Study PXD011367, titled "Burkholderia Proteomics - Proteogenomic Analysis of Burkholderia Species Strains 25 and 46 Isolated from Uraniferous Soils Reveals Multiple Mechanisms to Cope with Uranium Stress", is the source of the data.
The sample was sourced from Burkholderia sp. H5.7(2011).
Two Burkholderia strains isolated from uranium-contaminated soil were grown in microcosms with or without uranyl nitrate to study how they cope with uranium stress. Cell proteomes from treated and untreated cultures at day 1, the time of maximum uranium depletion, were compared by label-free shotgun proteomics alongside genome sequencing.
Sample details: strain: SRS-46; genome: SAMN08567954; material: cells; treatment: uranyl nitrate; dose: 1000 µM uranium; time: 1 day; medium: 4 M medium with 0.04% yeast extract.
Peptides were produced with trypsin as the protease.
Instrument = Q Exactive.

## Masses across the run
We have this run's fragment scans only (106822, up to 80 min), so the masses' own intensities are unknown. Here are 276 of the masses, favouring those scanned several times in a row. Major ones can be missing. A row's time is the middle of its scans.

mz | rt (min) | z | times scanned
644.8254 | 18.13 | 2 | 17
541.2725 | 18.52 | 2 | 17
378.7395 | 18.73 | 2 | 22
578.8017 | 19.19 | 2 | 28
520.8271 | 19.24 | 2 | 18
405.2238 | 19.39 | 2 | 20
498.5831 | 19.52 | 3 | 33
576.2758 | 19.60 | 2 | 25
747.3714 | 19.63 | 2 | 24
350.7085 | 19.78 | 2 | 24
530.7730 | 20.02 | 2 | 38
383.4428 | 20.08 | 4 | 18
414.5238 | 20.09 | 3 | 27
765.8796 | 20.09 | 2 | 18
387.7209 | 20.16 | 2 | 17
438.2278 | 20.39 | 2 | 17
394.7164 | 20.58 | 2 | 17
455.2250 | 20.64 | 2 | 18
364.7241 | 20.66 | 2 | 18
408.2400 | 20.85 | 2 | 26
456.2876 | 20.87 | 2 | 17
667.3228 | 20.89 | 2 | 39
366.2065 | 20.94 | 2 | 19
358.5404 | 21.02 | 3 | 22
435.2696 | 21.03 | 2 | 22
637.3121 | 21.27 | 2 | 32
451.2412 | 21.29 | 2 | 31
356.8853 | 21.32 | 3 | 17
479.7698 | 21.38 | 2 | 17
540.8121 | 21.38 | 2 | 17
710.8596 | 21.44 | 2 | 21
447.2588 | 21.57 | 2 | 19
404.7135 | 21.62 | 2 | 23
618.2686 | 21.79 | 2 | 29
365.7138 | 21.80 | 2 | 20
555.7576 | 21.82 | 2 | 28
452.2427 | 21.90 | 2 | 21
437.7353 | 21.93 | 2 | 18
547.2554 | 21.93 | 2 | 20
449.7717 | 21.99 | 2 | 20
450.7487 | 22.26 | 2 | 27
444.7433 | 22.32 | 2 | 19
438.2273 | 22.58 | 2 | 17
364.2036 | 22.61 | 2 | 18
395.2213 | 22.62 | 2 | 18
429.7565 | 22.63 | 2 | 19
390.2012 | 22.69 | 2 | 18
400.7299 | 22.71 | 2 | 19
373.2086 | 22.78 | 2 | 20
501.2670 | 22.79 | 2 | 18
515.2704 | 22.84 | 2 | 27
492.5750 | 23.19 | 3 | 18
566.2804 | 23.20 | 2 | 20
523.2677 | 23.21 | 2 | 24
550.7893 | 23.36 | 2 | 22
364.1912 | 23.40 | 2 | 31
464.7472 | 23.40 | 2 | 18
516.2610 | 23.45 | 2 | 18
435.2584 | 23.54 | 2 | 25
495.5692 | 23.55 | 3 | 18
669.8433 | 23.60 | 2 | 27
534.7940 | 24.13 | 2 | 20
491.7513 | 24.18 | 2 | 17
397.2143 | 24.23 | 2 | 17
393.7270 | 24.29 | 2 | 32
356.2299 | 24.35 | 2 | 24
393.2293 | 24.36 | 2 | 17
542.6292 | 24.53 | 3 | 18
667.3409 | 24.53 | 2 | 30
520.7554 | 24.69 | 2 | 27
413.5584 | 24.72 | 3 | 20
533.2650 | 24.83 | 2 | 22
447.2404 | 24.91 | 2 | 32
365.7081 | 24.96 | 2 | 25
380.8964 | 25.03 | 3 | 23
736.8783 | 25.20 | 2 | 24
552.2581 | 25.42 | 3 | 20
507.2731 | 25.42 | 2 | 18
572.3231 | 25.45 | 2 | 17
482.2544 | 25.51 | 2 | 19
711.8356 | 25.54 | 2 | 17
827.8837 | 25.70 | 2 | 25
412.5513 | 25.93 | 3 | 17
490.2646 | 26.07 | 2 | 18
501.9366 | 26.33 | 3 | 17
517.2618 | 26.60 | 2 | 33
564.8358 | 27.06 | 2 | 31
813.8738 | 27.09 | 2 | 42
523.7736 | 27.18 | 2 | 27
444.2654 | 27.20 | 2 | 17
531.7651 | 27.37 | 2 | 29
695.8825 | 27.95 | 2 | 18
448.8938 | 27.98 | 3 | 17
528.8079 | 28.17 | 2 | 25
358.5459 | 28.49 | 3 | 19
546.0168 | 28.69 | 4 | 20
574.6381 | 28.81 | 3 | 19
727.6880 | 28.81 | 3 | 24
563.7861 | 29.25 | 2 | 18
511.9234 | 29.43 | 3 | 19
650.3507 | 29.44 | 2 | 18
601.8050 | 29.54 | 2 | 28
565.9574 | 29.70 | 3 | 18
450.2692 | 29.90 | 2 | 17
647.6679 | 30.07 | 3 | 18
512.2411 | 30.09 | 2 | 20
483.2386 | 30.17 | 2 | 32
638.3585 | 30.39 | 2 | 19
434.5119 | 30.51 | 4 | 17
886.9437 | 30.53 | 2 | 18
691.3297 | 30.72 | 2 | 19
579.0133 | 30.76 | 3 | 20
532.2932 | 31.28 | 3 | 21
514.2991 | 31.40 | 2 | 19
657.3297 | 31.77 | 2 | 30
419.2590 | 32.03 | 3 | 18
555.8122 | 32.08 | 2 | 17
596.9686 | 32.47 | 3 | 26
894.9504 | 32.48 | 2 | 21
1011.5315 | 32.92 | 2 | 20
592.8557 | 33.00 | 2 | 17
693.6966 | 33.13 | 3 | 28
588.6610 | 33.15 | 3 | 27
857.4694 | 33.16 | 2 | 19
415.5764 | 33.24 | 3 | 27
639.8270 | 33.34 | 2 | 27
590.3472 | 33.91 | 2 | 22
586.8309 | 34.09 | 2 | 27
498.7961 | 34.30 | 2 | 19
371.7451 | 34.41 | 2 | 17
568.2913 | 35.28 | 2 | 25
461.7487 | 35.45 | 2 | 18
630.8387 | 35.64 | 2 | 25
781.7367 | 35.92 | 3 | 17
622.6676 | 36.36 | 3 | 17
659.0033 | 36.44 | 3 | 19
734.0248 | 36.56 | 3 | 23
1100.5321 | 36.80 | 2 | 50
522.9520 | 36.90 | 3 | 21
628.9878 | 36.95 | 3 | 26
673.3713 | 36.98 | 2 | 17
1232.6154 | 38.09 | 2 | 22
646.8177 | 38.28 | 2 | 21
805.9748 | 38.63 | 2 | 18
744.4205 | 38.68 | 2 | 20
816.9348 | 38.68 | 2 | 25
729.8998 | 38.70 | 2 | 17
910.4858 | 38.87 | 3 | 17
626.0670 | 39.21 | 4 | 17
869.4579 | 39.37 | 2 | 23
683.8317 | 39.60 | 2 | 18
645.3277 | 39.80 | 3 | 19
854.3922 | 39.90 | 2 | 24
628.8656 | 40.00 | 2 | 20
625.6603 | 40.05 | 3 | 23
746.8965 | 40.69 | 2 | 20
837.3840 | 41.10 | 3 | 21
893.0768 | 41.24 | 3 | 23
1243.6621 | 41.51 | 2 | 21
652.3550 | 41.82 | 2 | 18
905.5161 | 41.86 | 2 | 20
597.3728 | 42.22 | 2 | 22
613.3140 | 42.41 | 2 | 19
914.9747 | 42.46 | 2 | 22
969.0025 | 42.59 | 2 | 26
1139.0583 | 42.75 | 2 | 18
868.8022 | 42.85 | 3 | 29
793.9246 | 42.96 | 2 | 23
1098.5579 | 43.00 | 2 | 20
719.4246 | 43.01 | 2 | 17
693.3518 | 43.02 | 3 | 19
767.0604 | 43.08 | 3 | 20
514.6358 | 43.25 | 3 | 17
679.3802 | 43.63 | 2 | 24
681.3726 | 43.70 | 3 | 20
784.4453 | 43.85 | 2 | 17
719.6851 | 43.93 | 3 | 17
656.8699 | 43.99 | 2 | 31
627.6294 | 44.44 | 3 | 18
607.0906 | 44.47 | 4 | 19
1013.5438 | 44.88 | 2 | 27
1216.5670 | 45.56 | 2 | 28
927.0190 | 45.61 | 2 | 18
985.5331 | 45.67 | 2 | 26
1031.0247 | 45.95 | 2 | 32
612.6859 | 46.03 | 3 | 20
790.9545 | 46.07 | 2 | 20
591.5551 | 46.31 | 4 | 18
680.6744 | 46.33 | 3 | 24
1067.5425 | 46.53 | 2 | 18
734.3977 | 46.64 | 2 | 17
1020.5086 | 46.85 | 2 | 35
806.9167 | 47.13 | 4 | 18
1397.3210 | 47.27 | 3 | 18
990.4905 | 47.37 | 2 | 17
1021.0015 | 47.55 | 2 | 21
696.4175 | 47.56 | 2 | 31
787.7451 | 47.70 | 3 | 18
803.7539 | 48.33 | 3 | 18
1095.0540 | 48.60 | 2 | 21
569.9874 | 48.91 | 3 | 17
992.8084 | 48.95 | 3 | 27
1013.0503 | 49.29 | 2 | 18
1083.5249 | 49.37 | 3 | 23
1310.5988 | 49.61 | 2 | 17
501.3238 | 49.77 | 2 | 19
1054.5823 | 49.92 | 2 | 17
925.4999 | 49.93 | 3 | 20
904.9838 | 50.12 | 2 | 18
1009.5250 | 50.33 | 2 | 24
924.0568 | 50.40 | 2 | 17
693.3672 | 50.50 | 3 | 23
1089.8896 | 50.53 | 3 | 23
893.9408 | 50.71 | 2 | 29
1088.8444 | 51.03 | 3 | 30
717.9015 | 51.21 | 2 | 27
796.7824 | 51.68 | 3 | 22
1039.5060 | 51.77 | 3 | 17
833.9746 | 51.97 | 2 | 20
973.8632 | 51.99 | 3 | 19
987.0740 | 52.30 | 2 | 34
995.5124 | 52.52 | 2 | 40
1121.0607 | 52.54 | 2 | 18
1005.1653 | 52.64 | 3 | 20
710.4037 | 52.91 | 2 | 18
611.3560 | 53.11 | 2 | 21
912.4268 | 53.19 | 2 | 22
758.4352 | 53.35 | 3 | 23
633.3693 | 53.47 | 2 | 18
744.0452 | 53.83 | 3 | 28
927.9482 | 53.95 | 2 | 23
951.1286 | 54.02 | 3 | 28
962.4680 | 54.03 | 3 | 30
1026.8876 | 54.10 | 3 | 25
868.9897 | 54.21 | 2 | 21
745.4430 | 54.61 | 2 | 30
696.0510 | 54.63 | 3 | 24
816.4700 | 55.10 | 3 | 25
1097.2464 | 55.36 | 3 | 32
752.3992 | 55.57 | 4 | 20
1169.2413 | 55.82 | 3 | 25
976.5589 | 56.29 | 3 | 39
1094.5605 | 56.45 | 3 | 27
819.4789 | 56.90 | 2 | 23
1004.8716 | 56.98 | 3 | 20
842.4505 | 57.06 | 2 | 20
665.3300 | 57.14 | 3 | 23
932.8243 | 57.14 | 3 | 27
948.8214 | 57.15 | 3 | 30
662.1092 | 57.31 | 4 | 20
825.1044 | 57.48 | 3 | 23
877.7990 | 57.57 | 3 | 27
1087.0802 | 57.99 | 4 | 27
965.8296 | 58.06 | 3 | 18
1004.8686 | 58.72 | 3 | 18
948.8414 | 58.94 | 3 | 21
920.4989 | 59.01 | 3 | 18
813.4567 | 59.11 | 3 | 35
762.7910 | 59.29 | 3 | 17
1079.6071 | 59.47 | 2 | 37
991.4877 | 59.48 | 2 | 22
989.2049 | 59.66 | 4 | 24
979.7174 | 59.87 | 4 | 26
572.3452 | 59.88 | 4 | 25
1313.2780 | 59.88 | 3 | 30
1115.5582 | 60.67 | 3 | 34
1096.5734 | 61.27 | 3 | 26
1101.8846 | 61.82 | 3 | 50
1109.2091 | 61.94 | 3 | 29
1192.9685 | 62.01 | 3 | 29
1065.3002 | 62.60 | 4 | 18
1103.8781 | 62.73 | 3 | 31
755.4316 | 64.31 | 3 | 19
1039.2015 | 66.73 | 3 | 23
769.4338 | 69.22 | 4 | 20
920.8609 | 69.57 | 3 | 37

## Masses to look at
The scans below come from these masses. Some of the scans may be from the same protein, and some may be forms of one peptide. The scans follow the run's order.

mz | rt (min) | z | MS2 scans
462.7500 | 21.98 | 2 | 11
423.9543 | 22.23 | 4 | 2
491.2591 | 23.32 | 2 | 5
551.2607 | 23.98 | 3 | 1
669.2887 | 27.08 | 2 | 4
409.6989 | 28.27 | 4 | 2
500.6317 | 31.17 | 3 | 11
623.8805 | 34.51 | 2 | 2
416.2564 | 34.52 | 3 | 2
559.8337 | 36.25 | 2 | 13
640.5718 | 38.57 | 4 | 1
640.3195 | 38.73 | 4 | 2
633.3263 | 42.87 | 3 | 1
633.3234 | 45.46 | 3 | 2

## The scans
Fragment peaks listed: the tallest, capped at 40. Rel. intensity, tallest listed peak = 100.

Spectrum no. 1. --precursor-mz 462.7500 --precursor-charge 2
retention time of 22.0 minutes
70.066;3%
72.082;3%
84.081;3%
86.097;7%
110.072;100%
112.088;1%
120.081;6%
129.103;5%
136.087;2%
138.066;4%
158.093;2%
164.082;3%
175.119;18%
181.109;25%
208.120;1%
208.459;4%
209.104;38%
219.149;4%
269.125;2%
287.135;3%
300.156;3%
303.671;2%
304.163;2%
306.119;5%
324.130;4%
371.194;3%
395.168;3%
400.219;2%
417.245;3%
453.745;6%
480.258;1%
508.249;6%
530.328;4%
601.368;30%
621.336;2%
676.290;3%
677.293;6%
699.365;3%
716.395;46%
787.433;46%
What each peak is:
* 175.119 = y1 +R
* 304.163 = y2 +E
* 417.245 = y3 +I
* 530.328 = y4 +L
* 601.368 = y5 +A
* 716.395 = y6 +D
* 787.433 = y7 +A
* 209.104 = b2 +HA
* 324.130 = b3 +D
* 395.168 = b4 +A
* 508.249 = b5 +L
* 621.336 = b6 +I
* 158.093 = y1-NH3
* 287.135 = y2-NH3
* 400.219 = y3-NH3
* 699.365 = y6-NH3
* 306.119 = b3-H2O
* 181.109 = a2
* 480.258 = a5
* 453.745 = parent-H2O²⁺
* 300.156 = internal-DAL
* 371.194 = internal-ADAL
* 86.097 = Imm-L/I
* 110.072 = Imm-H
* 112.088 = Imm-R-NH3
Ranked matches:
1. HADALIER - 0.99
Protein: Bacterioferritin (WT26_02765, A0A1B4PM04, Burkholderia cepacia)

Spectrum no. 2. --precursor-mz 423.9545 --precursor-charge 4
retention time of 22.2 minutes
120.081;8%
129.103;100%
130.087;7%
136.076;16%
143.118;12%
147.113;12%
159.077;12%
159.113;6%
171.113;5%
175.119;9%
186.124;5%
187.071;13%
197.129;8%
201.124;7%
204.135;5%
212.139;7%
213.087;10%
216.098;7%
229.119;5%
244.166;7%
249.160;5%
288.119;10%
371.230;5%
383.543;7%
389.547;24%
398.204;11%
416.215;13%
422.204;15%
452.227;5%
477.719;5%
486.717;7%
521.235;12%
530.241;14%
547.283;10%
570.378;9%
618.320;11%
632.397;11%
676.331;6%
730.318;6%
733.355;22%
What each peak is:
* 147.113 = y1 +K
* 521.235 = y4 +GE[Carbamidomethyl]M
* 171.113 = b2 +LG
* 422.204 = b7²⁺
* 530.241 = b9²⁺ +ES
* 129.103 = y1-H2O
* 130.087 = y1-NH3
* 477.719 = b8-H2O²⁺
* 143.118 = a2
* 452.227 = internal-GKHE
* 136.076 = Imm-Y
Ranked matches:
1. LGKHEYDESIGE[Carbamidomethyl]MK - 0.30
2. LGKHEYDESIGEM[Carbamidomethyl]K - 0.05
3. something else - 0.65
Protein: Bacterioferritin (WT26_02765, A0A1B4PM04, Burkholderia cepacia), if the peptide is right

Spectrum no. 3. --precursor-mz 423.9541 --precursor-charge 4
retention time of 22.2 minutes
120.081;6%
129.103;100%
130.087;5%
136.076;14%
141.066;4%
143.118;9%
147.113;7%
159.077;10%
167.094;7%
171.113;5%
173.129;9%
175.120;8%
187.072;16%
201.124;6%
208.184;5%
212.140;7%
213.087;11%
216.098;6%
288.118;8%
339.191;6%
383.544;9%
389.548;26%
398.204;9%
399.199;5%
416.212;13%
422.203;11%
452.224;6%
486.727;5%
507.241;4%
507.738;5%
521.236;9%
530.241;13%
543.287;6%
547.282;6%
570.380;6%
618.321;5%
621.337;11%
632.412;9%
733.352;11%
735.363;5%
What each peak is:
* 147.113 = y1 +K
* 521.236 = y4 +GE[Carbamidomethyl]M
* 171.113 = b2 +LG
* 422.203 = b7²⁺
* 486.727 = b8²⁺ +E
* 530.241 = b9²⁺ +S
* 129.103 = y1-H2O
* 130.087 = y1-NH3
* 143.118 = a2
* 136.076 = Imm-Y
Ranked matches:
1. LGKHEYDESIGE[Carbamidomethyl]MK - 0.30
2. LGKHEYDESIGEM[Carbamidomethyl]K - 0.10
3. something else - 0.60
Protein: Bacterioferritin (WT26_02765, A0A1B4PM04, Burkholderia cepacia), if the peptide is right

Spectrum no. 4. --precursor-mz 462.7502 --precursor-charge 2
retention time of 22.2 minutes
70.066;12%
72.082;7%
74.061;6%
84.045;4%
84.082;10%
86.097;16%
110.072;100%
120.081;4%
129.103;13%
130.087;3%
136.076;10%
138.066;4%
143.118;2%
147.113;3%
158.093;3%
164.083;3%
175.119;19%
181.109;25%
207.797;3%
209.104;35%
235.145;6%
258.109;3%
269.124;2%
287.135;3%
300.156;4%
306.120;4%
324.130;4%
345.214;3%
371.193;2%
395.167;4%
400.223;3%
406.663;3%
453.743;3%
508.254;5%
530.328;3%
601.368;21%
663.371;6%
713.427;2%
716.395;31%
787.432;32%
Same precursor as scan 1 and at about the same time. The peaks in common include scan 1's b3, b4, b5, y1, y4, y5, y6 and y7.
What each peak is:
* 175.119 = y1 +R
* 530.328 = y4 +LIE
* 601.368 = y5 +A
* 716.395 = y6 +D
* 787.432 = y7 +A
* 209.104 = b2 +HA
* 324.130 = b3 +D
* 395.167 = b4 +A
* 508.254 = b5 +L
* 158.093 = y1-NH3
* 287.135 = y2-NH3
* 400.223 = y3-NH3
* 306.120 = b3-H2O
* 181.109 = a2
* 453.743 = parent-H2O²⁺
* 258.109 = internal-ADA
* 300.156 = internal-DAL
* 371.193 = internal-ADAL
* 84.045 = Imm-E-H2O
* 86.097 = Imm-L/I
* 110.072 = Imm-H
Ranked matches:
1. HADALIER - 0.99
Protein: Bacterioferritin (WT26_02765, A0A1B4PM04, Burkholderia cepacia)

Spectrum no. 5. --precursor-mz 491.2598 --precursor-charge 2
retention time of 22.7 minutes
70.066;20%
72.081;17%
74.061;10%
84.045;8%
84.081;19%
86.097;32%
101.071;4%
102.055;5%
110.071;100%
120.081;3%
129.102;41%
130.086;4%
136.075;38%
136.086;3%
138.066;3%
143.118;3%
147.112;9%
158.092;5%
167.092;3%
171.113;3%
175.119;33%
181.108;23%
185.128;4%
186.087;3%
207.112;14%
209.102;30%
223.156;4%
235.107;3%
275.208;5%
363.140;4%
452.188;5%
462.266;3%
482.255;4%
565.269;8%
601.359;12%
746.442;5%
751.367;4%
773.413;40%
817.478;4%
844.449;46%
Relative to scan 4, this peptide measures about 57.02 Da heavier. Recurring here: that scan's b2, y1 and y5. Shifted by that mass: that scan's b4 to 452.188, b5 to 565.269, y6 to 773.413, y7 to 844.449.
What each peak is:
* 175.119 = y1 +R
* 601.359 = y5
* 773.413 = y6 +D[Carbamidomethyl]
* 844.449 = y7 +A
* 209.102 = b2 +HA
* 452.188 = b4 +D[Carbamidomethyl]A
* 565.269 = b5 +L
* 158.092 = y1-NH3
* 363.140 = b3-H2O
* 181.108 = a2
* 482.255 = parent-H2O²⁺
* 185.128 = internal-AL
* 84.045 = Imm-E-H2O
* 86.097 = Imm-L/I
* 102.055 = Imm-E
* 110.071 = Imm-H
Ranked matches:
1. HAD[Carbamidomethyl]ALIER - 0.90
Protein: Bacterioferritin (WT26_02765, A0A1B4PM04, Burkholderia cepacia)

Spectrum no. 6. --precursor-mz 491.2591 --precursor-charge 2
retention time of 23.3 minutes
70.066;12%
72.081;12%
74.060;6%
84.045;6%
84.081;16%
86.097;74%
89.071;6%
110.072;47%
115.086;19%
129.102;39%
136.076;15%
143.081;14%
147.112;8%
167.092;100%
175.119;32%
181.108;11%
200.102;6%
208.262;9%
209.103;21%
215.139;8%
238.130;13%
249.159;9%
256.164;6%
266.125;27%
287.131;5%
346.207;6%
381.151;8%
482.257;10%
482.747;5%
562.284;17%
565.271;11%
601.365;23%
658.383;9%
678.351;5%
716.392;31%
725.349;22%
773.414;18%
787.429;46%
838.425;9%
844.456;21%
Same precursor as scan 5. A modification may sit on another residue here, which would move the fragments between the two sites. Shared peaks include that scan's b5, y1 and y5.
What each peak is:
* 175.119 = y1 +R
* 601.365 = y5
* 716.392 = y6 +D
* 787.429 = y7 +A
* 266.125 = b2 +H[Carbamidomethyl]A
* 381.151 = b3 +D
* 565.271 = b5 +AL
* 678.351 = b6 +I
* 287.131 = y2-NH3
* 167.092 = a1
* 238.130 = a2
* 482.257 = parent-H2O²⁺
* 482.747 = parent-NH3²⁺
* 84.045 = Imm-E-H2O
* 86.097 = Imm-L/I
* 110.072 = Imm-H
Ranked matches:
1. H[Carbamidomethyl]ADALIER - 0.60
2. [Carbamidomethyl]-HADALIER - 0.10
3. HAD[Carbamidomethyl]ALIER - 0.05
4. something else - 0.25
Protein: Bacterioferritin (WT26_02765, A0A1B4PM04, Burkholderia cepacia), if the peptide is right

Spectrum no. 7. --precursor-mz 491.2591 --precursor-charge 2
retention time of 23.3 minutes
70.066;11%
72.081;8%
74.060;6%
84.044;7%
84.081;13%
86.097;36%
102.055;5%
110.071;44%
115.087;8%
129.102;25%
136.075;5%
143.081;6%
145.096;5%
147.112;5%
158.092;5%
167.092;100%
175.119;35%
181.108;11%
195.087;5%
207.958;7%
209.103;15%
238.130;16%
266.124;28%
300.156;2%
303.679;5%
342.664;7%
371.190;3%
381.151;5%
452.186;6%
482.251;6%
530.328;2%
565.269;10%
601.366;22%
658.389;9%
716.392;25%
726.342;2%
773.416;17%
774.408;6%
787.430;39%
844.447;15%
Same precursor as scan 5. A modification may sit on another residue here, which would move the fragments between the two sites. Shared peaks include that scan's b4, b5, y1 and y5.
What each peak is:
* 175.119 = y1 +R
* 530.328 = y4 +LIE
* 601.366 = y5 +A
* 716.392 = y6 +D
* 787.430 = y7 +A
* 266.124 = b2 +H[Carbamidomethyl]A
* 381.151 = b3 +D
* 452.186 = b4 +A
* 565.269 = b5 +L
* 158.092 = y1-NH3
* 167.092 = a1
* 238.130 = a2
* 482.251 = parent-H2O²⁺
* 300.156 = internal-DAL
* 371.190 = internal-ADAL
* 84.044 = Imm-E-H2O
* 86.097 = Imm-L/I
* 102.055 = Imm-E
* 110.071 = Imm-H
Ranked matches:
1. H[Carbamidomethyl]ADALIER - 0.70
2. [Carbamidomethyl]-HADALIER - 0.20
Protein: Bacterioferritin (WT26_02765, A0A1B4PM04, Burkholderia cepacia)

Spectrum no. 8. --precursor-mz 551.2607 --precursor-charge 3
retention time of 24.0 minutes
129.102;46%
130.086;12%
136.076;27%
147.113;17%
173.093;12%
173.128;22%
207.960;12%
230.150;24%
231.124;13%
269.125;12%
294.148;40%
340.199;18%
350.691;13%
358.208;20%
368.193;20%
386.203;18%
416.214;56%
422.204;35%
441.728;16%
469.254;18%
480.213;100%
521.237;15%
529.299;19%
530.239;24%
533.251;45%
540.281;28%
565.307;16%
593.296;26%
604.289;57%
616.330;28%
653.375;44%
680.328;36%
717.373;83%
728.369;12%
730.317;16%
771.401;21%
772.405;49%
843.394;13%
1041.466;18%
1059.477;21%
What each peak is:
* 147.113 = y1 +K
* 294.148 = y2 +M[Oxidation]
* 480.213 = y4 +GE
* 593.296 = y5 +I
* 680.328 = y6 +S
* 565.307 = b5
* 728.369 = b6 +Y
* 843.394 = b7 +D
* 422.204 = b7²⁺
* 1059.477 = b9 +ES
* 530.239 = b9²⁺
* 129.102 = y1-H2O
* 130.086 = y1-NH3
* 230.150 = y2-CH4SO
* 416.214 = y4-CH4SO
* 529.299 = y5-CH4SO
* 616.330 = y6-CH4SO
* 1041.466 = b9-H2O
* 521.237 = b9-H2O²⁺
* 136.076 = Imm-Y
Ranked matches:
1. LGKHEYDESIGEM[Oxidation]K - 0.99
Protein: Bacterioferritin (WT26_02765, A0A1B4PM04, Burkholderia cepacia)
Probable co-eluting peptide: AGTGVIAGGPM[Oxidation]R, 2+, precursor 551.79. Ions: b5 386.203, y5 533.251, y6 604.289, y7 717.373

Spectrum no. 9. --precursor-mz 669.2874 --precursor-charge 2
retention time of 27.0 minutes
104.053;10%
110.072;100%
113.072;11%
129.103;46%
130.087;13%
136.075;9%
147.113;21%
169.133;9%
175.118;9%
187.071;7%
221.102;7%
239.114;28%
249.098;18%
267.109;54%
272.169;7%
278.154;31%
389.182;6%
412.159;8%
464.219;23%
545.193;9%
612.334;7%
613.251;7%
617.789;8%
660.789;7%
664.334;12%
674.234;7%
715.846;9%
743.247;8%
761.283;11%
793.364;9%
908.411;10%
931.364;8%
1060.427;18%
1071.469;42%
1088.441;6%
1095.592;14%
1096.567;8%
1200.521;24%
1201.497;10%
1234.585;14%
What each peak is:
* 147.113 = y1 +K
* 278.154 = y2 +M
* 464.219 = y4 +GE
* 664.334 = y6 +SI
* 793.364 = y7 +E
* 908.411 = y8 +D
* 1071.469 = y9 +Y
* 1200.521 = y10 +E
* 267.109 = b2 +HE
* 545.193 = b4 +YD
* 674.234 = b5 +E
* 761.283 = b6 +S
* 931.364 = b8 +IG
* 1060.427 = b9 +E
* 129.103 = y1-H2O
* 130.087 = y1-NH3
* 389.182 = y3-H2O
* 249.098 = b2-H2O
* 412.159 = b3-H2O
* 239.114 = a2
* 187.071 = internal-GE
* 104.053 = Imm-M
* 110.072 = Imm-H
* 136.075 = Imm-Y
Ranked matches:
1. HEYDESIGEMK - 0.99
Protein: Bacterioferritin (WT26_02765, A0A1B4PM04, Burkholderia cepacia)

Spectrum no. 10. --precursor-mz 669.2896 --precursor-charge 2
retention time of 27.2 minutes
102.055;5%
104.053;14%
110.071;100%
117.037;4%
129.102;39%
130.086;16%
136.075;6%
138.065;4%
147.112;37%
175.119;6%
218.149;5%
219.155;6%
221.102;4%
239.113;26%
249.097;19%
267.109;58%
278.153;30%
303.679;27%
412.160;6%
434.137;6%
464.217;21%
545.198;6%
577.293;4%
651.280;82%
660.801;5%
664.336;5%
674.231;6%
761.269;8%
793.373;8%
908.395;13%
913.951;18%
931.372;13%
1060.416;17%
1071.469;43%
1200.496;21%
Same precursor as scan 9 and at about the same time. Recurring here: scan 9's y1, y2, y4, y6, y7, y8, y9 and y10.
What each peak is:
* 147.112 = y1 +K
* 278.153 = y2 +M
* 464.217 = y4 +GE
* 577.293 = y5 +I
* 664.336 = y6 +S
* 793.373 = y7 +E
* 908.395 = y8 +D
* 1071.469 = y9 +Y
* 1200.496 = y10 +E
* 267.109 = b2 +HE
* 545.198 = b4 +YD
* 674.231 = b5 +E
* 761.269 = b6 +S
* 931.372 = b8 +IG
* 1060.416 = b9 +E
* 129.102 = y1-H2O
* 130.086 = y1-NH3
* 249.097 = b2-H2O
* 412.160 = b3-H2O
* 239.113 = a2
* 102.055 = Imm-E
* 104.053 = Imm-M
* 110.071 = Imm-H
* 136.075 = Imm-Y
Ranked matches:
1. HEYDESIGEMK - 0.99
Protein: Bacterioferritin (WT26_02765, A0A1B4PM04, Burkholderia cepacia)

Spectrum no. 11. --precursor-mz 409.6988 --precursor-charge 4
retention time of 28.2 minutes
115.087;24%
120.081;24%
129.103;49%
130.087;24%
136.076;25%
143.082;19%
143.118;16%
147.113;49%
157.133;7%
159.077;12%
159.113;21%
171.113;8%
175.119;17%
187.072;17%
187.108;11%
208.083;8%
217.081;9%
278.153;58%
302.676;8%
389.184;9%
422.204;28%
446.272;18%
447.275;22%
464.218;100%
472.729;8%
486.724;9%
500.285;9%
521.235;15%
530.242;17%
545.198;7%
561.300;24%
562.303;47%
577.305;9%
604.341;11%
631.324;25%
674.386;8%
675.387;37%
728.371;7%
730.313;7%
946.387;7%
Relative to scan 8, the neutral mass is about 15.99 Da lighter. Shared peaks include scan 8's b6, b7²⁺, b9²⁺ and y1. Shifted by that mass: that scan's y2 to 278.153, y4 to 464.218, y5 to 577.305.
What each peak is:
* 147.113 = y1 +K
* 278.153 = y2 +M
* 464.218 = y4 +GE
* 577.305 = y5 +I
* 171.113 = b2 +LG
* 728.371 = b6
* 422.204 = b7²⁺ +D
* 486.724 = b8²⁺ +E
* 530.242 = b9²⁺ +S
* 129.103 = y1-H2O
* 130.087 = y1-NH3
* 389.184 = y3-H2O
* 521.235 = b9-H2O²⁺
* 143.118 = a2
* 159.077 = internal-GE-CO
* 187.072 = internal-GE
* 217.081 = internal-ES
* 545.198 = internal-HEYD
* 136.076 = Imm-Y
Ranked matches:
1. LGKHEYDESIGEMK - 0.99
Protein: Bacterioferritin (WT26_02765, A0A1B4PM04, Burkholderia cepacia)

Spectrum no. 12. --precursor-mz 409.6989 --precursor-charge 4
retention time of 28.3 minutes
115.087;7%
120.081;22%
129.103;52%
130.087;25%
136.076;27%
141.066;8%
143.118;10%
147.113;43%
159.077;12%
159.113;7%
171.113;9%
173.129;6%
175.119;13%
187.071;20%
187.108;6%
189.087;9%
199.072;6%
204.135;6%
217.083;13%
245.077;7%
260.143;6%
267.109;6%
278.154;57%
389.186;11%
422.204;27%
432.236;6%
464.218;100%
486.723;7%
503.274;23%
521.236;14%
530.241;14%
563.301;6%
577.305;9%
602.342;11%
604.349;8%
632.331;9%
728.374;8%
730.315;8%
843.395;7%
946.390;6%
Same precursor as scan 11 and at about the same time. The peaks in common include scan 11's b6, b7²⁺, b8²⁺, b9²⁺, y1, y2, y4 and y5.
What each peak is:
* 147.113 = y1 +K
* 278.154 = y2 +M
* 464.218 = y4 +GE
* 577.305 = y5 +I
* 171.113 = b2 +LG
* 728.374 = b6
* 843.395 = b7 +D
* 422.204 = b7²⁺
* 486.723 = b8²⁺ +E
* 530.241 = b9²⁺ +S
* 129.103 = y1-H2O
* 130.087 = y1-NH3
* 260.143 = y2-H2O
* 389.186 = y3-H2O
* 521.236 = b9-H2O²⁺
* 143.118 = a2
* 159.077 = internal-GE-CO
* 187.071 = internal-GE
* 189.087 = internal-ES-CO
* 199.072 = internal-ES-H2O
* 217.083 = internal-ES
* 245.077 = internal-DE
* 267.109 = internal-HE
* 136.076 = Imm-Y
Ranked matches:
1. LGKHEYDESIGEMK - 0.99
Protein: Bacterioferritin (WT26_02765, A0A1B4PM04, Burkholderia cepacia)

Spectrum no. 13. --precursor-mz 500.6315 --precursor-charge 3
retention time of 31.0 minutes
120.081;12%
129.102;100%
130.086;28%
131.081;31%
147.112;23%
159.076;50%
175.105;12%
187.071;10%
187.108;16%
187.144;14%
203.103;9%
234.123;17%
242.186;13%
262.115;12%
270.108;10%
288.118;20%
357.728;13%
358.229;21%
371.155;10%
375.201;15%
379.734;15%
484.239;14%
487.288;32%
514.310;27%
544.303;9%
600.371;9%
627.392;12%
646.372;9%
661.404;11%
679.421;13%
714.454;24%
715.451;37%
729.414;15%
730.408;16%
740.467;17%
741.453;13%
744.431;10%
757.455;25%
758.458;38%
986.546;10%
What each peak is: no ion series assigned
Ranked matches: no confident match

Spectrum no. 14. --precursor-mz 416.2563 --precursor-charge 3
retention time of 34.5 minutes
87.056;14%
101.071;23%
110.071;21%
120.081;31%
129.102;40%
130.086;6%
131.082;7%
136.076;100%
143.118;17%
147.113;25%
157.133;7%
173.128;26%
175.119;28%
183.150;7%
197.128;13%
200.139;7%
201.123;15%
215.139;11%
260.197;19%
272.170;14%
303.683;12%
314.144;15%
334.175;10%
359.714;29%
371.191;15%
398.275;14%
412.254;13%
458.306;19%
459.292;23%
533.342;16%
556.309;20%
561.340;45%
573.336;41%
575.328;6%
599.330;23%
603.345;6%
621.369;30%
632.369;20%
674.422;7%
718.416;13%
What each peak is:
* 147.113 = y1 +K
* 260.197 = y2 +L
* 459.292 = y4 +AQ
* 573.336 = y5 +N
* 398.275 = b4
* 561.340 = b5 +Y
* 674.422 = b6 +L
* 129.102 = y1-H2O
* 130.086 = y1-NH3
* 556.309 = y5-NH3
* 272.170 = b5-H2O²⁺
* 533.342 = a5
* 314.144 = internal-NAQ
* 334.175 = internal-IGY
* 87.056 = Imm-N
* 101.071 = Imm-Q
* 136.076 = Imm-Y
Ranked matches:
1. KVIGYLNAQLK - 0.99
Protein: Bacterioferritin (WT26_02765, A0A1B4PM04, Burkholderia cepacia)

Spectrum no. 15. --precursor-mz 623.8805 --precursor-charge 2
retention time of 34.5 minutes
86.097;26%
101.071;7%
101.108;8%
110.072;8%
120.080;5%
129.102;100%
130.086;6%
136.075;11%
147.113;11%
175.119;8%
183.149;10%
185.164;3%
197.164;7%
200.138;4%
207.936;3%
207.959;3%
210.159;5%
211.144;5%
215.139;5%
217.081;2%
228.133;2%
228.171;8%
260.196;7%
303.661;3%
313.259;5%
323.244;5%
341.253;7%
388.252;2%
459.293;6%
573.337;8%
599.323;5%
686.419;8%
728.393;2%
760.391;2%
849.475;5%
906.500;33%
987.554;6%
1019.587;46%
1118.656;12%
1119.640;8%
The same neutral mass as scan 14, at another charge and at about the same time. Shared peaks include scan 14's y1, y2, y4 and y5.
What each peak is:
* 147.113 = y1 +K
* 260.196 = y2 +L
* 388.252 = y3 +Q
* 459.293 = y4 +A
* 573.337 = y5 +N
* 686.419 = y6 +L
* 849.475 = y7 +Y
* 906.500 = y8 +G
* 1019.587 = y9 +I
* 1118.656 = y10 +V
* 228.171 = b2 +KV
* 341.253 = b3 +I
* 987.554 = b9
* 129.102 = y1-H2O
* 130.086 = y1-NH3
* 210.159 = b2-H2O
* 211.144 = b2-NH3
* 323.244 = b3-H2O
* 101.108 = a1
* 313.259 = a3
* 200.138 = internal-LN-CO
* 228.133 = internal-LN
* 86.097 = Imm-L/I
* 101.071 = Imm-Q
* 136.075 = Imm-Y
Ranked matches:
1. KVIGYLNAQLK - 0.99
Protein: Bacterioferritin (WT26_02765, A0A1B4PM04, Burkholderia cepacia)

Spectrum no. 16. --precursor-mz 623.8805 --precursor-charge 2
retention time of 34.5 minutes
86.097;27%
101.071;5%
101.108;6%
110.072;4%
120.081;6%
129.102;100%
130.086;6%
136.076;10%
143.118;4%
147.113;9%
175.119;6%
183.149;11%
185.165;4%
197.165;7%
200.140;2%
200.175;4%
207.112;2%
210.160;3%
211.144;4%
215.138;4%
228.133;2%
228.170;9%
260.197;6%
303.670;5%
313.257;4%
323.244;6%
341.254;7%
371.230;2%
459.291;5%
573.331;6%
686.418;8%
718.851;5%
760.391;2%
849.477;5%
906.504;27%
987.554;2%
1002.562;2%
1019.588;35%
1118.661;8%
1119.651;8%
The same precursor as scan 15 and at about the same time. Shared peaks include scan 15's y2, y4, y5, y6, y7, y8, y9 and y10.
What each peak is:
* 147.113 = y1 +K
* 260.197 = y2 +L
* 459.291 = y4 +AQ
* 573.331 = y5 +N
* 686.418 = y6 +L
* 849.477 = y7 +Y
* 906.504 = y8 +G
* 1019.588 = y9 +I
* 1118.661 = y10 +V
* 228.170 = b2 +KV
* 341.254 = b3 +I
* 987.554 = b9
* 129.102 = y1-H2O
* 130.086 = y1-NH3
* 371.230 = y3-NH3
* 1002.562 = y9-NH3
* 210.160 = b2-H2O
* 211.144 = b2-NH3
* 323.244 = b3-H2O
* 101.108 = a1
* 200.175 = a2
* 313.257 = a3
* 200.140 = internal-LN-CO
* 228.133 = internal-LN
* 86.097 = Imm-L/I
* 101.071 = Imm-Q
* 136.076 = Imm-Y
Ranked matches:
1. KVIGYLNAQLK - 0.99
Protein: Bacterioferritin (WT26_02765, A0A1B4PM04, Burkholderia cepacia)

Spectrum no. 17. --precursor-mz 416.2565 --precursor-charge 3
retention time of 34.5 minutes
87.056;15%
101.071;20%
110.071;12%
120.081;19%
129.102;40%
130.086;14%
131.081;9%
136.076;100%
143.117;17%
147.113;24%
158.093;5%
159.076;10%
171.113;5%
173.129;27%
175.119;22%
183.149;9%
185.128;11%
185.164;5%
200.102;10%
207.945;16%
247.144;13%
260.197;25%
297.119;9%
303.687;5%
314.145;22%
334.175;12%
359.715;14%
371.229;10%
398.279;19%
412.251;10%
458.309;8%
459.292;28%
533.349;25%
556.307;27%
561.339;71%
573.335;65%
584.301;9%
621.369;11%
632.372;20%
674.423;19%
The same precursor as scan 14 and at about the same time. Shared peaks include that scan's b4, b5, b6, y1, y2, y4 and y5.
What each peak is:
* 147.113 = y1 +K
* 260.197 = y2 +L
* 459.292 = y4 +AQ
* 573.335 = y5 +N
* 398.279 = b4
* 561.339 = b5 +Y
* 674.423 = b6 +L
* 129.102 = y1-H2O
* 130.086 = y1-NH3
* 371.229 = y3-NH3
* 556.307 = y5-NH3
* 143.117 = internal-IG-CO
* 171.113 = internal-IG
* 200.102 = internal-AQ
* 314.145 = internal-NAQ
* 334.175 = internal-IGY
* 87.056 = Imm-N
* 101.071 = Imm-Q
* 136.076 = Imm-Y
Ranked matches:
1. KVIGYLNAQLK - 0.99
Protein: Bacterioferritin (WT26_02765, A0A1B4PM04, Burkholderia cepacia)

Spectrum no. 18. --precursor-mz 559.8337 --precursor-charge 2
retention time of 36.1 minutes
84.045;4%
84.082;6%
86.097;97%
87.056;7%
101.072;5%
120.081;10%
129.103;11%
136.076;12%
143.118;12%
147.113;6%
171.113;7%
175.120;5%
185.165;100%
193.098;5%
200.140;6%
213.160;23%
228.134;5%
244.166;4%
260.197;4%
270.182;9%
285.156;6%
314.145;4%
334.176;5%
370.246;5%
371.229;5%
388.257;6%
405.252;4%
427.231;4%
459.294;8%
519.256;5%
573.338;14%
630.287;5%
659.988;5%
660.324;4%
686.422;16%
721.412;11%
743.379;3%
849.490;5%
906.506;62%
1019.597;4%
Compared with scan 15, the neutral mass is about 128.09 Da lighter. Shared peaks include scan 15's y2, y3, y4, y5, y6, y7, y8 and y9. Moved by the same mass: scan 15's b3 to 213.160 (b2 here).
What each peak is:
* 147.113 = y1 +K
* 260.197 = y2 +L
* 388.257 = y3 +Q
* 459.294 = y4 +A
* 573.338 = y5 +N
* 686.422 = y6 +L
* 849.490 = y7 +Y
* 906.506 = y8 +G
* 1019.597 = y9 +I
* 213.160 = b2 +VI
* 270.182 = b3 +G
* 129.103 = y1-H2O
* 370.246 = y3-H2O
* 371.229 = y3-NH3
* 185.165 = a2
* 143.118 = internal-IG-CO
* 171.113 = internal-IG
* 200.140 = internal-LN-CO
* 228.134 = internal-LN
* 314.145 = internal-NAQ
* 334.176 = internal-IGY
* 427.231 = internal-LNAQ
* 84.045 = Imm-Q-NH3
* 84.082 = Imm-K-NH3
* 86.097 = Imm-L/I
* 87.056 = Imm-N
* 101.072 = Imm-Q
* 136.076 = Imm-Y
Ranked matches:
1. VIGYLNAQLK - 0.99
Protein: Bacterioferritin (WT26_02765, A0A1B4PM04, Burkholderia cepacia)

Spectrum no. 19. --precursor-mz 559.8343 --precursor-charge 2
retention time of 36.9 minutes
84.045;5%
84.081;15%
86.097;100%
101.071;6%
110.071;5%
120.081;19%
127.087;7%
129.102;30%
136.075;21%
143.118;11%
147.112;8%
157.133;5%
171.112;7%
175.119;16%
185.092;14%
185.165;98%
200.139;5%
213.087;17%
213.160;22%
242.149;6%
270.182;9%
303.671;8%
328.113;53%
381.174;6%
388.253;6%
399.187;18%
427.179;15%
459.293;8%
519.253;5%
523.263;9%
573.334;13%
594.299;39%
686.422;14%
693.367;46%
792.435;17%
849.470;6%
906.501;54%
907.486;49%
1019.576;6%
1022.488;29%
Same precursor as scan 18. Recurring here: that scan's y1, y3, y4, y5, y6, y7, y8 and y9.
What each peak is:
* 147.112 = y1 +K
* 388.253 = y3 +QL
* 459.293 = y4 +A
* 573.334 = y5 +N
* 686.422 = y6 +L
* 849.470 = y7 +Y
* 906.501 = y8 +G
* 1019.576 = y9 +I
* 213.160 = b2 +VI
* 270.182 = b3 +G
* 129.102 = y1-H2O
* 185.165 = a2
* 143.118 = internal-IG-CO
* 171.112 = internal-IG
* 242.149 = internal-QL
* 84.045 = Imm-Q-NH3
* 84.081 = Imm-K-NH3
* 86.097 = Imm-L/I
* 101.071 = Imm-Q
* 136.075 = Imm-Y
Ranked matches:
1. VIGYLNAQLK - 0.99
Protein: Bacterioferritin (WT26_02765, A0A1B4PM04, Burkholderia cepacia)

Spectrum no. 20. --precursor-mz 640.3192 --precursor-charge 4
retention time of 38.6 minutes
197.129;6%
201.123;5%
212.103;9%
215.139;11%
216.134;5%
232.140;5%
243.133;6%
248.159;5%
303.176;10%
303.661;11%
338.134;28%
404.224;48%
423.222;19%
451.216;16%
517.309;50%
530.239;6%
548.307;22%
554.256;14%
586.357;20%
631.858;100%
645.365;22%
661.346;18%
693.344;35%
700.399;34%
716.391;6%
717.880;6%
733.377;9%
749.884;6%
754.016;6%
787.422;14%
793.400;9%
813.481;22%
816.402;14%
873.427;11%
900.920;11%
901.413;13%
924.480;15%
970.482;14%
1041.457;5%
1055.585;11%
What each peak is:
* 716.391 = y6
* 787.422 = y7 +A
* 924.480 = y8 +H
* 693.344 = y12²⁺
* 749.884 = y13²⁺ +I
* 793.400 = y14²⁺ +S
* 530.239 = b9²⁺
* 661.346 = y12-CH4SO²⁺
* 1041.457 = b9-H2O
Ranked matches:
1. LGKHEYDESIGEM[Oxidation]KHADALIER at M+1 - 0.90
Protein: Bacterioferritin (WT26_02765, A0A1B4PM04, Burkholderia cepacia)

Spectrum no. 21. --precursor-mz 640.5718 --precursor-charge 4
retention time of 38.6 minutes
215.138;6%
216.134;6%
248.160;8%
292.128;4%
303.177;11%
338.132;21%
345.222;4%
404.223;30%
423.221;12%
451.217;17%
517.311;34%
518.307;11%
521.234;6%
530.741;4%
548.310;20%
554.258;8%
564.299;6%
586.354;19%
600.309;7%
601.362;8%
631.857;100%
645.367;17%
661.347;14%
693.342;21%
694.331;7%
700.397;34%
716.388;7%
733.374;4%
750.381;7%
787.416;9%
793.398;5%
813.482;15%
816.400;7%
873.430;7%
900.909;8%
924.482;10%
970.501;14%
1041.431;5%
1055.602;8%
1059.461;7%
What each peak is:
* 601.362 = y5
* 716.388 = y6 +D
* 924.482 = y8 +HA
* 600.309 = y10²⁺ +M[Oxidation]K
* 693.342 = y12²⁺ +GE
* 793.398 = y14²⁺ +SI
* 1059.461 = b9
* 521.234 = b9-H2O²⁺
Ranked matches:
1. LGKHEYDESIGEM[Oxidation]KHADALIER at M+2 - 0.90
Protein: Bacterioferritin (WT26_02765, A0A1B4PM04, Burkholderia cepacia)

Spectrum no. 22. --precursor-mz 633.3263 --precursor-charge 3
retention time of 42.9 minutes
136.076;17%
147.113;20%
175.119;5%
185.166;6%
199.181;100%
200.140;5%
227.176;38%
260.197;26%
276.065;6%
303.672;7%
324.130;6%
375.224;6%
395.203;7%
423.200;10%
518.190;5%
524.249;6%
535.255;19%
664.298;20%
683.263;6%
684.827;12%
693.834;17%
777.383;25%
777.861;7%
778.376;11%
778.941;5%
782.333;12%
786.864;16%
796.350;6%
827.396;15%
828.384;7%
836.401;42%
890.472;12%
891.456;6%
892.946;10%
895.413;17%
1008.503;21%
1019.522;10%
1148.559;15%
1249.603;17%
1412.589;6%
What each peak is:
* 147.113 = y1 +K
* 260.197 = y2 +L
* 375.224 = y3 +D
* 535.255 = y4 +C[Carbamidomethyl]
* 664.298 = y5 +E
* 777.383 = y6 +L
* 890.472 = y7 +I
* 1148.559 = y9 +EE
* 1249.603 = y10 +T
* 693.834 = y11²⁺ +H
* 786.864 = y13²⁺ +GE
* 836.401 = y14²⁺ +V
* 892.946 = y15²⁺ +L
* 227.176 = b2 +LL
* 1008.503 = b9
* 684.827 = y11-H2O²⁺
* 777.861 = y13-H2O²⁺
* 827.396 = y14-H2O²⁺
* 199.181 = a2
* 276.065 = internal-C[Carbamidomethyl]D
* 324.130 = internal-GEH
* 423.200 = internal-VGEH
* 518.190 = internal-LEC[Carbamidomethyl]D
Ranked matches:
1. LLVGEHTEEILEC[Carbamidomethyl]DLK - 0.99
Protein: Bacterioferritin (WT26_02765, A0A1B4PM04, Burkholderia cepacia)

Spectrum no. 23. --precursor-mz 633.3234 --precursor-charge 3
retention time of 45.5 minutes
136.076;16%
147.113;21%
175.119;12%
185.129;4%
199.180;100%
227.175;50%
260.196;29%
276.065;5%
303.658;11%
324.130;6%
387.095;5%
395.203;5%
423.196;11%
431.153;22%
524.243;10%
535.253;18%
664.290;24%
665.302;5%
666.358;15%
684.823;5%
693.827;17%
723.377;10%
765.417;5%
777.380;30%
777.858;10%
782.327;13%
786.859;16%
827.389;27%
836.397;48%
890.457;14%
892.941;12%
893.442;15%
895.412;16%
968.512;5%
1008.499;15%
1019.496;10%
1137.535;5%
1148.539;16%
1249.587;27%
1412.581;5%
Same precursor as scan 22, but 3 min later. The peaks in common include that scan's y6, y7, y9, y10, y11²⁺, y13²⁺, y14²⁺ and y15²⁺.
What each peak is:
* 147.113 = y1 +K
* 260.196 = y2 +L
* 535.253 = y4 +C[Carbamidomethyl]D
* 664.290 = y5 +E
* 777.380 = y6 +L
* 890.457 = y7 +I
* 1019.496 = y8 +E
* 1148.539 = y9 +E
* 1249.587 = y10 +T
* 693.827 = y11²⁺ +H
* 786.859 = y13²⁺ +GE
* 836.397 = y14²⁺ +V
* 892.941 = y15²⁺ +L
* 227.175 = b2 +LL
* 1008.499 = b9
* 684.823 = y11-H2O²⁺
* 777.858 = y13-H2O²⁺
* 827.389 = y14-H2O²⁺
* 199.180 = a2
* 276.065 = internal-C[Carbamidomethyl]D
* 324.130 = internal-GEH
* 423.196 = internal-VGEH
* 893.442 = y15²⁺ iso1
Ranked matches:
1. LLVGEHTEEILEC[Carbamidomethyl]DLK - 0.99
Protein: Bacterioferritin (WT26_02765, A0A1B4PM04, Burkholderia cepacia)

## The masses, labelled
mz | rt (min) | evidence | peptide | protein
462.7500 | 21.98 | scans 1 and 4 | HADALIER | Bacterioferritin (A0A1B4PM04)
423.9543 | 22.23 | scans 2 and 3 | LGKHEYDESIGE[Carbamidomethyl]MK (only a guess) | Bacterioferritin (A0A1B4PM04), if the peptide is right
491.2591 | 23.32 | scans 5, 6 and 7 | HAD[Carbamidomethyl]ALIER | Bacterioferritin (A0A1B4PM04)
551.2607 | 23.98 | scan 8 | LGKHEYDESIGEM[Oxidation]K | Bacterioferritin (A0A1B4PM04)
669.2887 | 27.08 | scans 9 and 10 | HEYDESIGEMK | Bacterioferritin (A0A1B4PM04)
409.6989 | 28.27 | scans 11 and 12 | LGKHEYDESIGEMK | Bacterioferritin (A0A1B4PM04)
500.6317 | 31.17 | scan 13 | not assigned | -
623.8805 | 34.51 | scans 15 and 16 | KVIGYLNAQLK | Bacterioferritin (A0A1B4PM04)
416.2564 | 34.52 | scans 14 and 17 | KVIGYLNAQLK | Bacterioferritin (A0A1B4PM04)
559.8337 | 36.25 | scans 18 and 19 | VIGYLNAQLK | Bacterioferritin (A0A1B4PM04)
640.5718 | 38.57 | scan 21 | LGKHEYDESIGEM[Oxidation]KHADALIER at M+2 | Bacterioferritin (A0A1B4PM04)
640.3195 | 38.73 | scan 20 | LGKHEYDESIGEM[Oxidation]KHADALIER at M+1 | Bacterioferritin (A0A1B4PM04)
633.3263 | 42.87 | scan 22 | LLVGEHTEEILEC[Carbamidomethyl]DLK | Bacterioferritin (A0A1B4PM04)
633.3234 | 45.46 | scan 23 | LLVGEHTEEILEC[Carbamidomethyl]DLK | Bacterioferritin (A0A1B4PM04)

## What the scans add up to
- Scans 1, 4, 5, 7, 8, 9, 10, 11, 12, 14, 15, 16, 17, 18, 19, 20, 21, 22 and 23: 7 peptides of Bacterioferritin (WT26_02765, A0A1B4PM04, Burkholderia cepacia). These scans cover residues 6-16, 40-61 and 77-92 of its 158 residues. Scans 2, 3 and 6 may belong here too.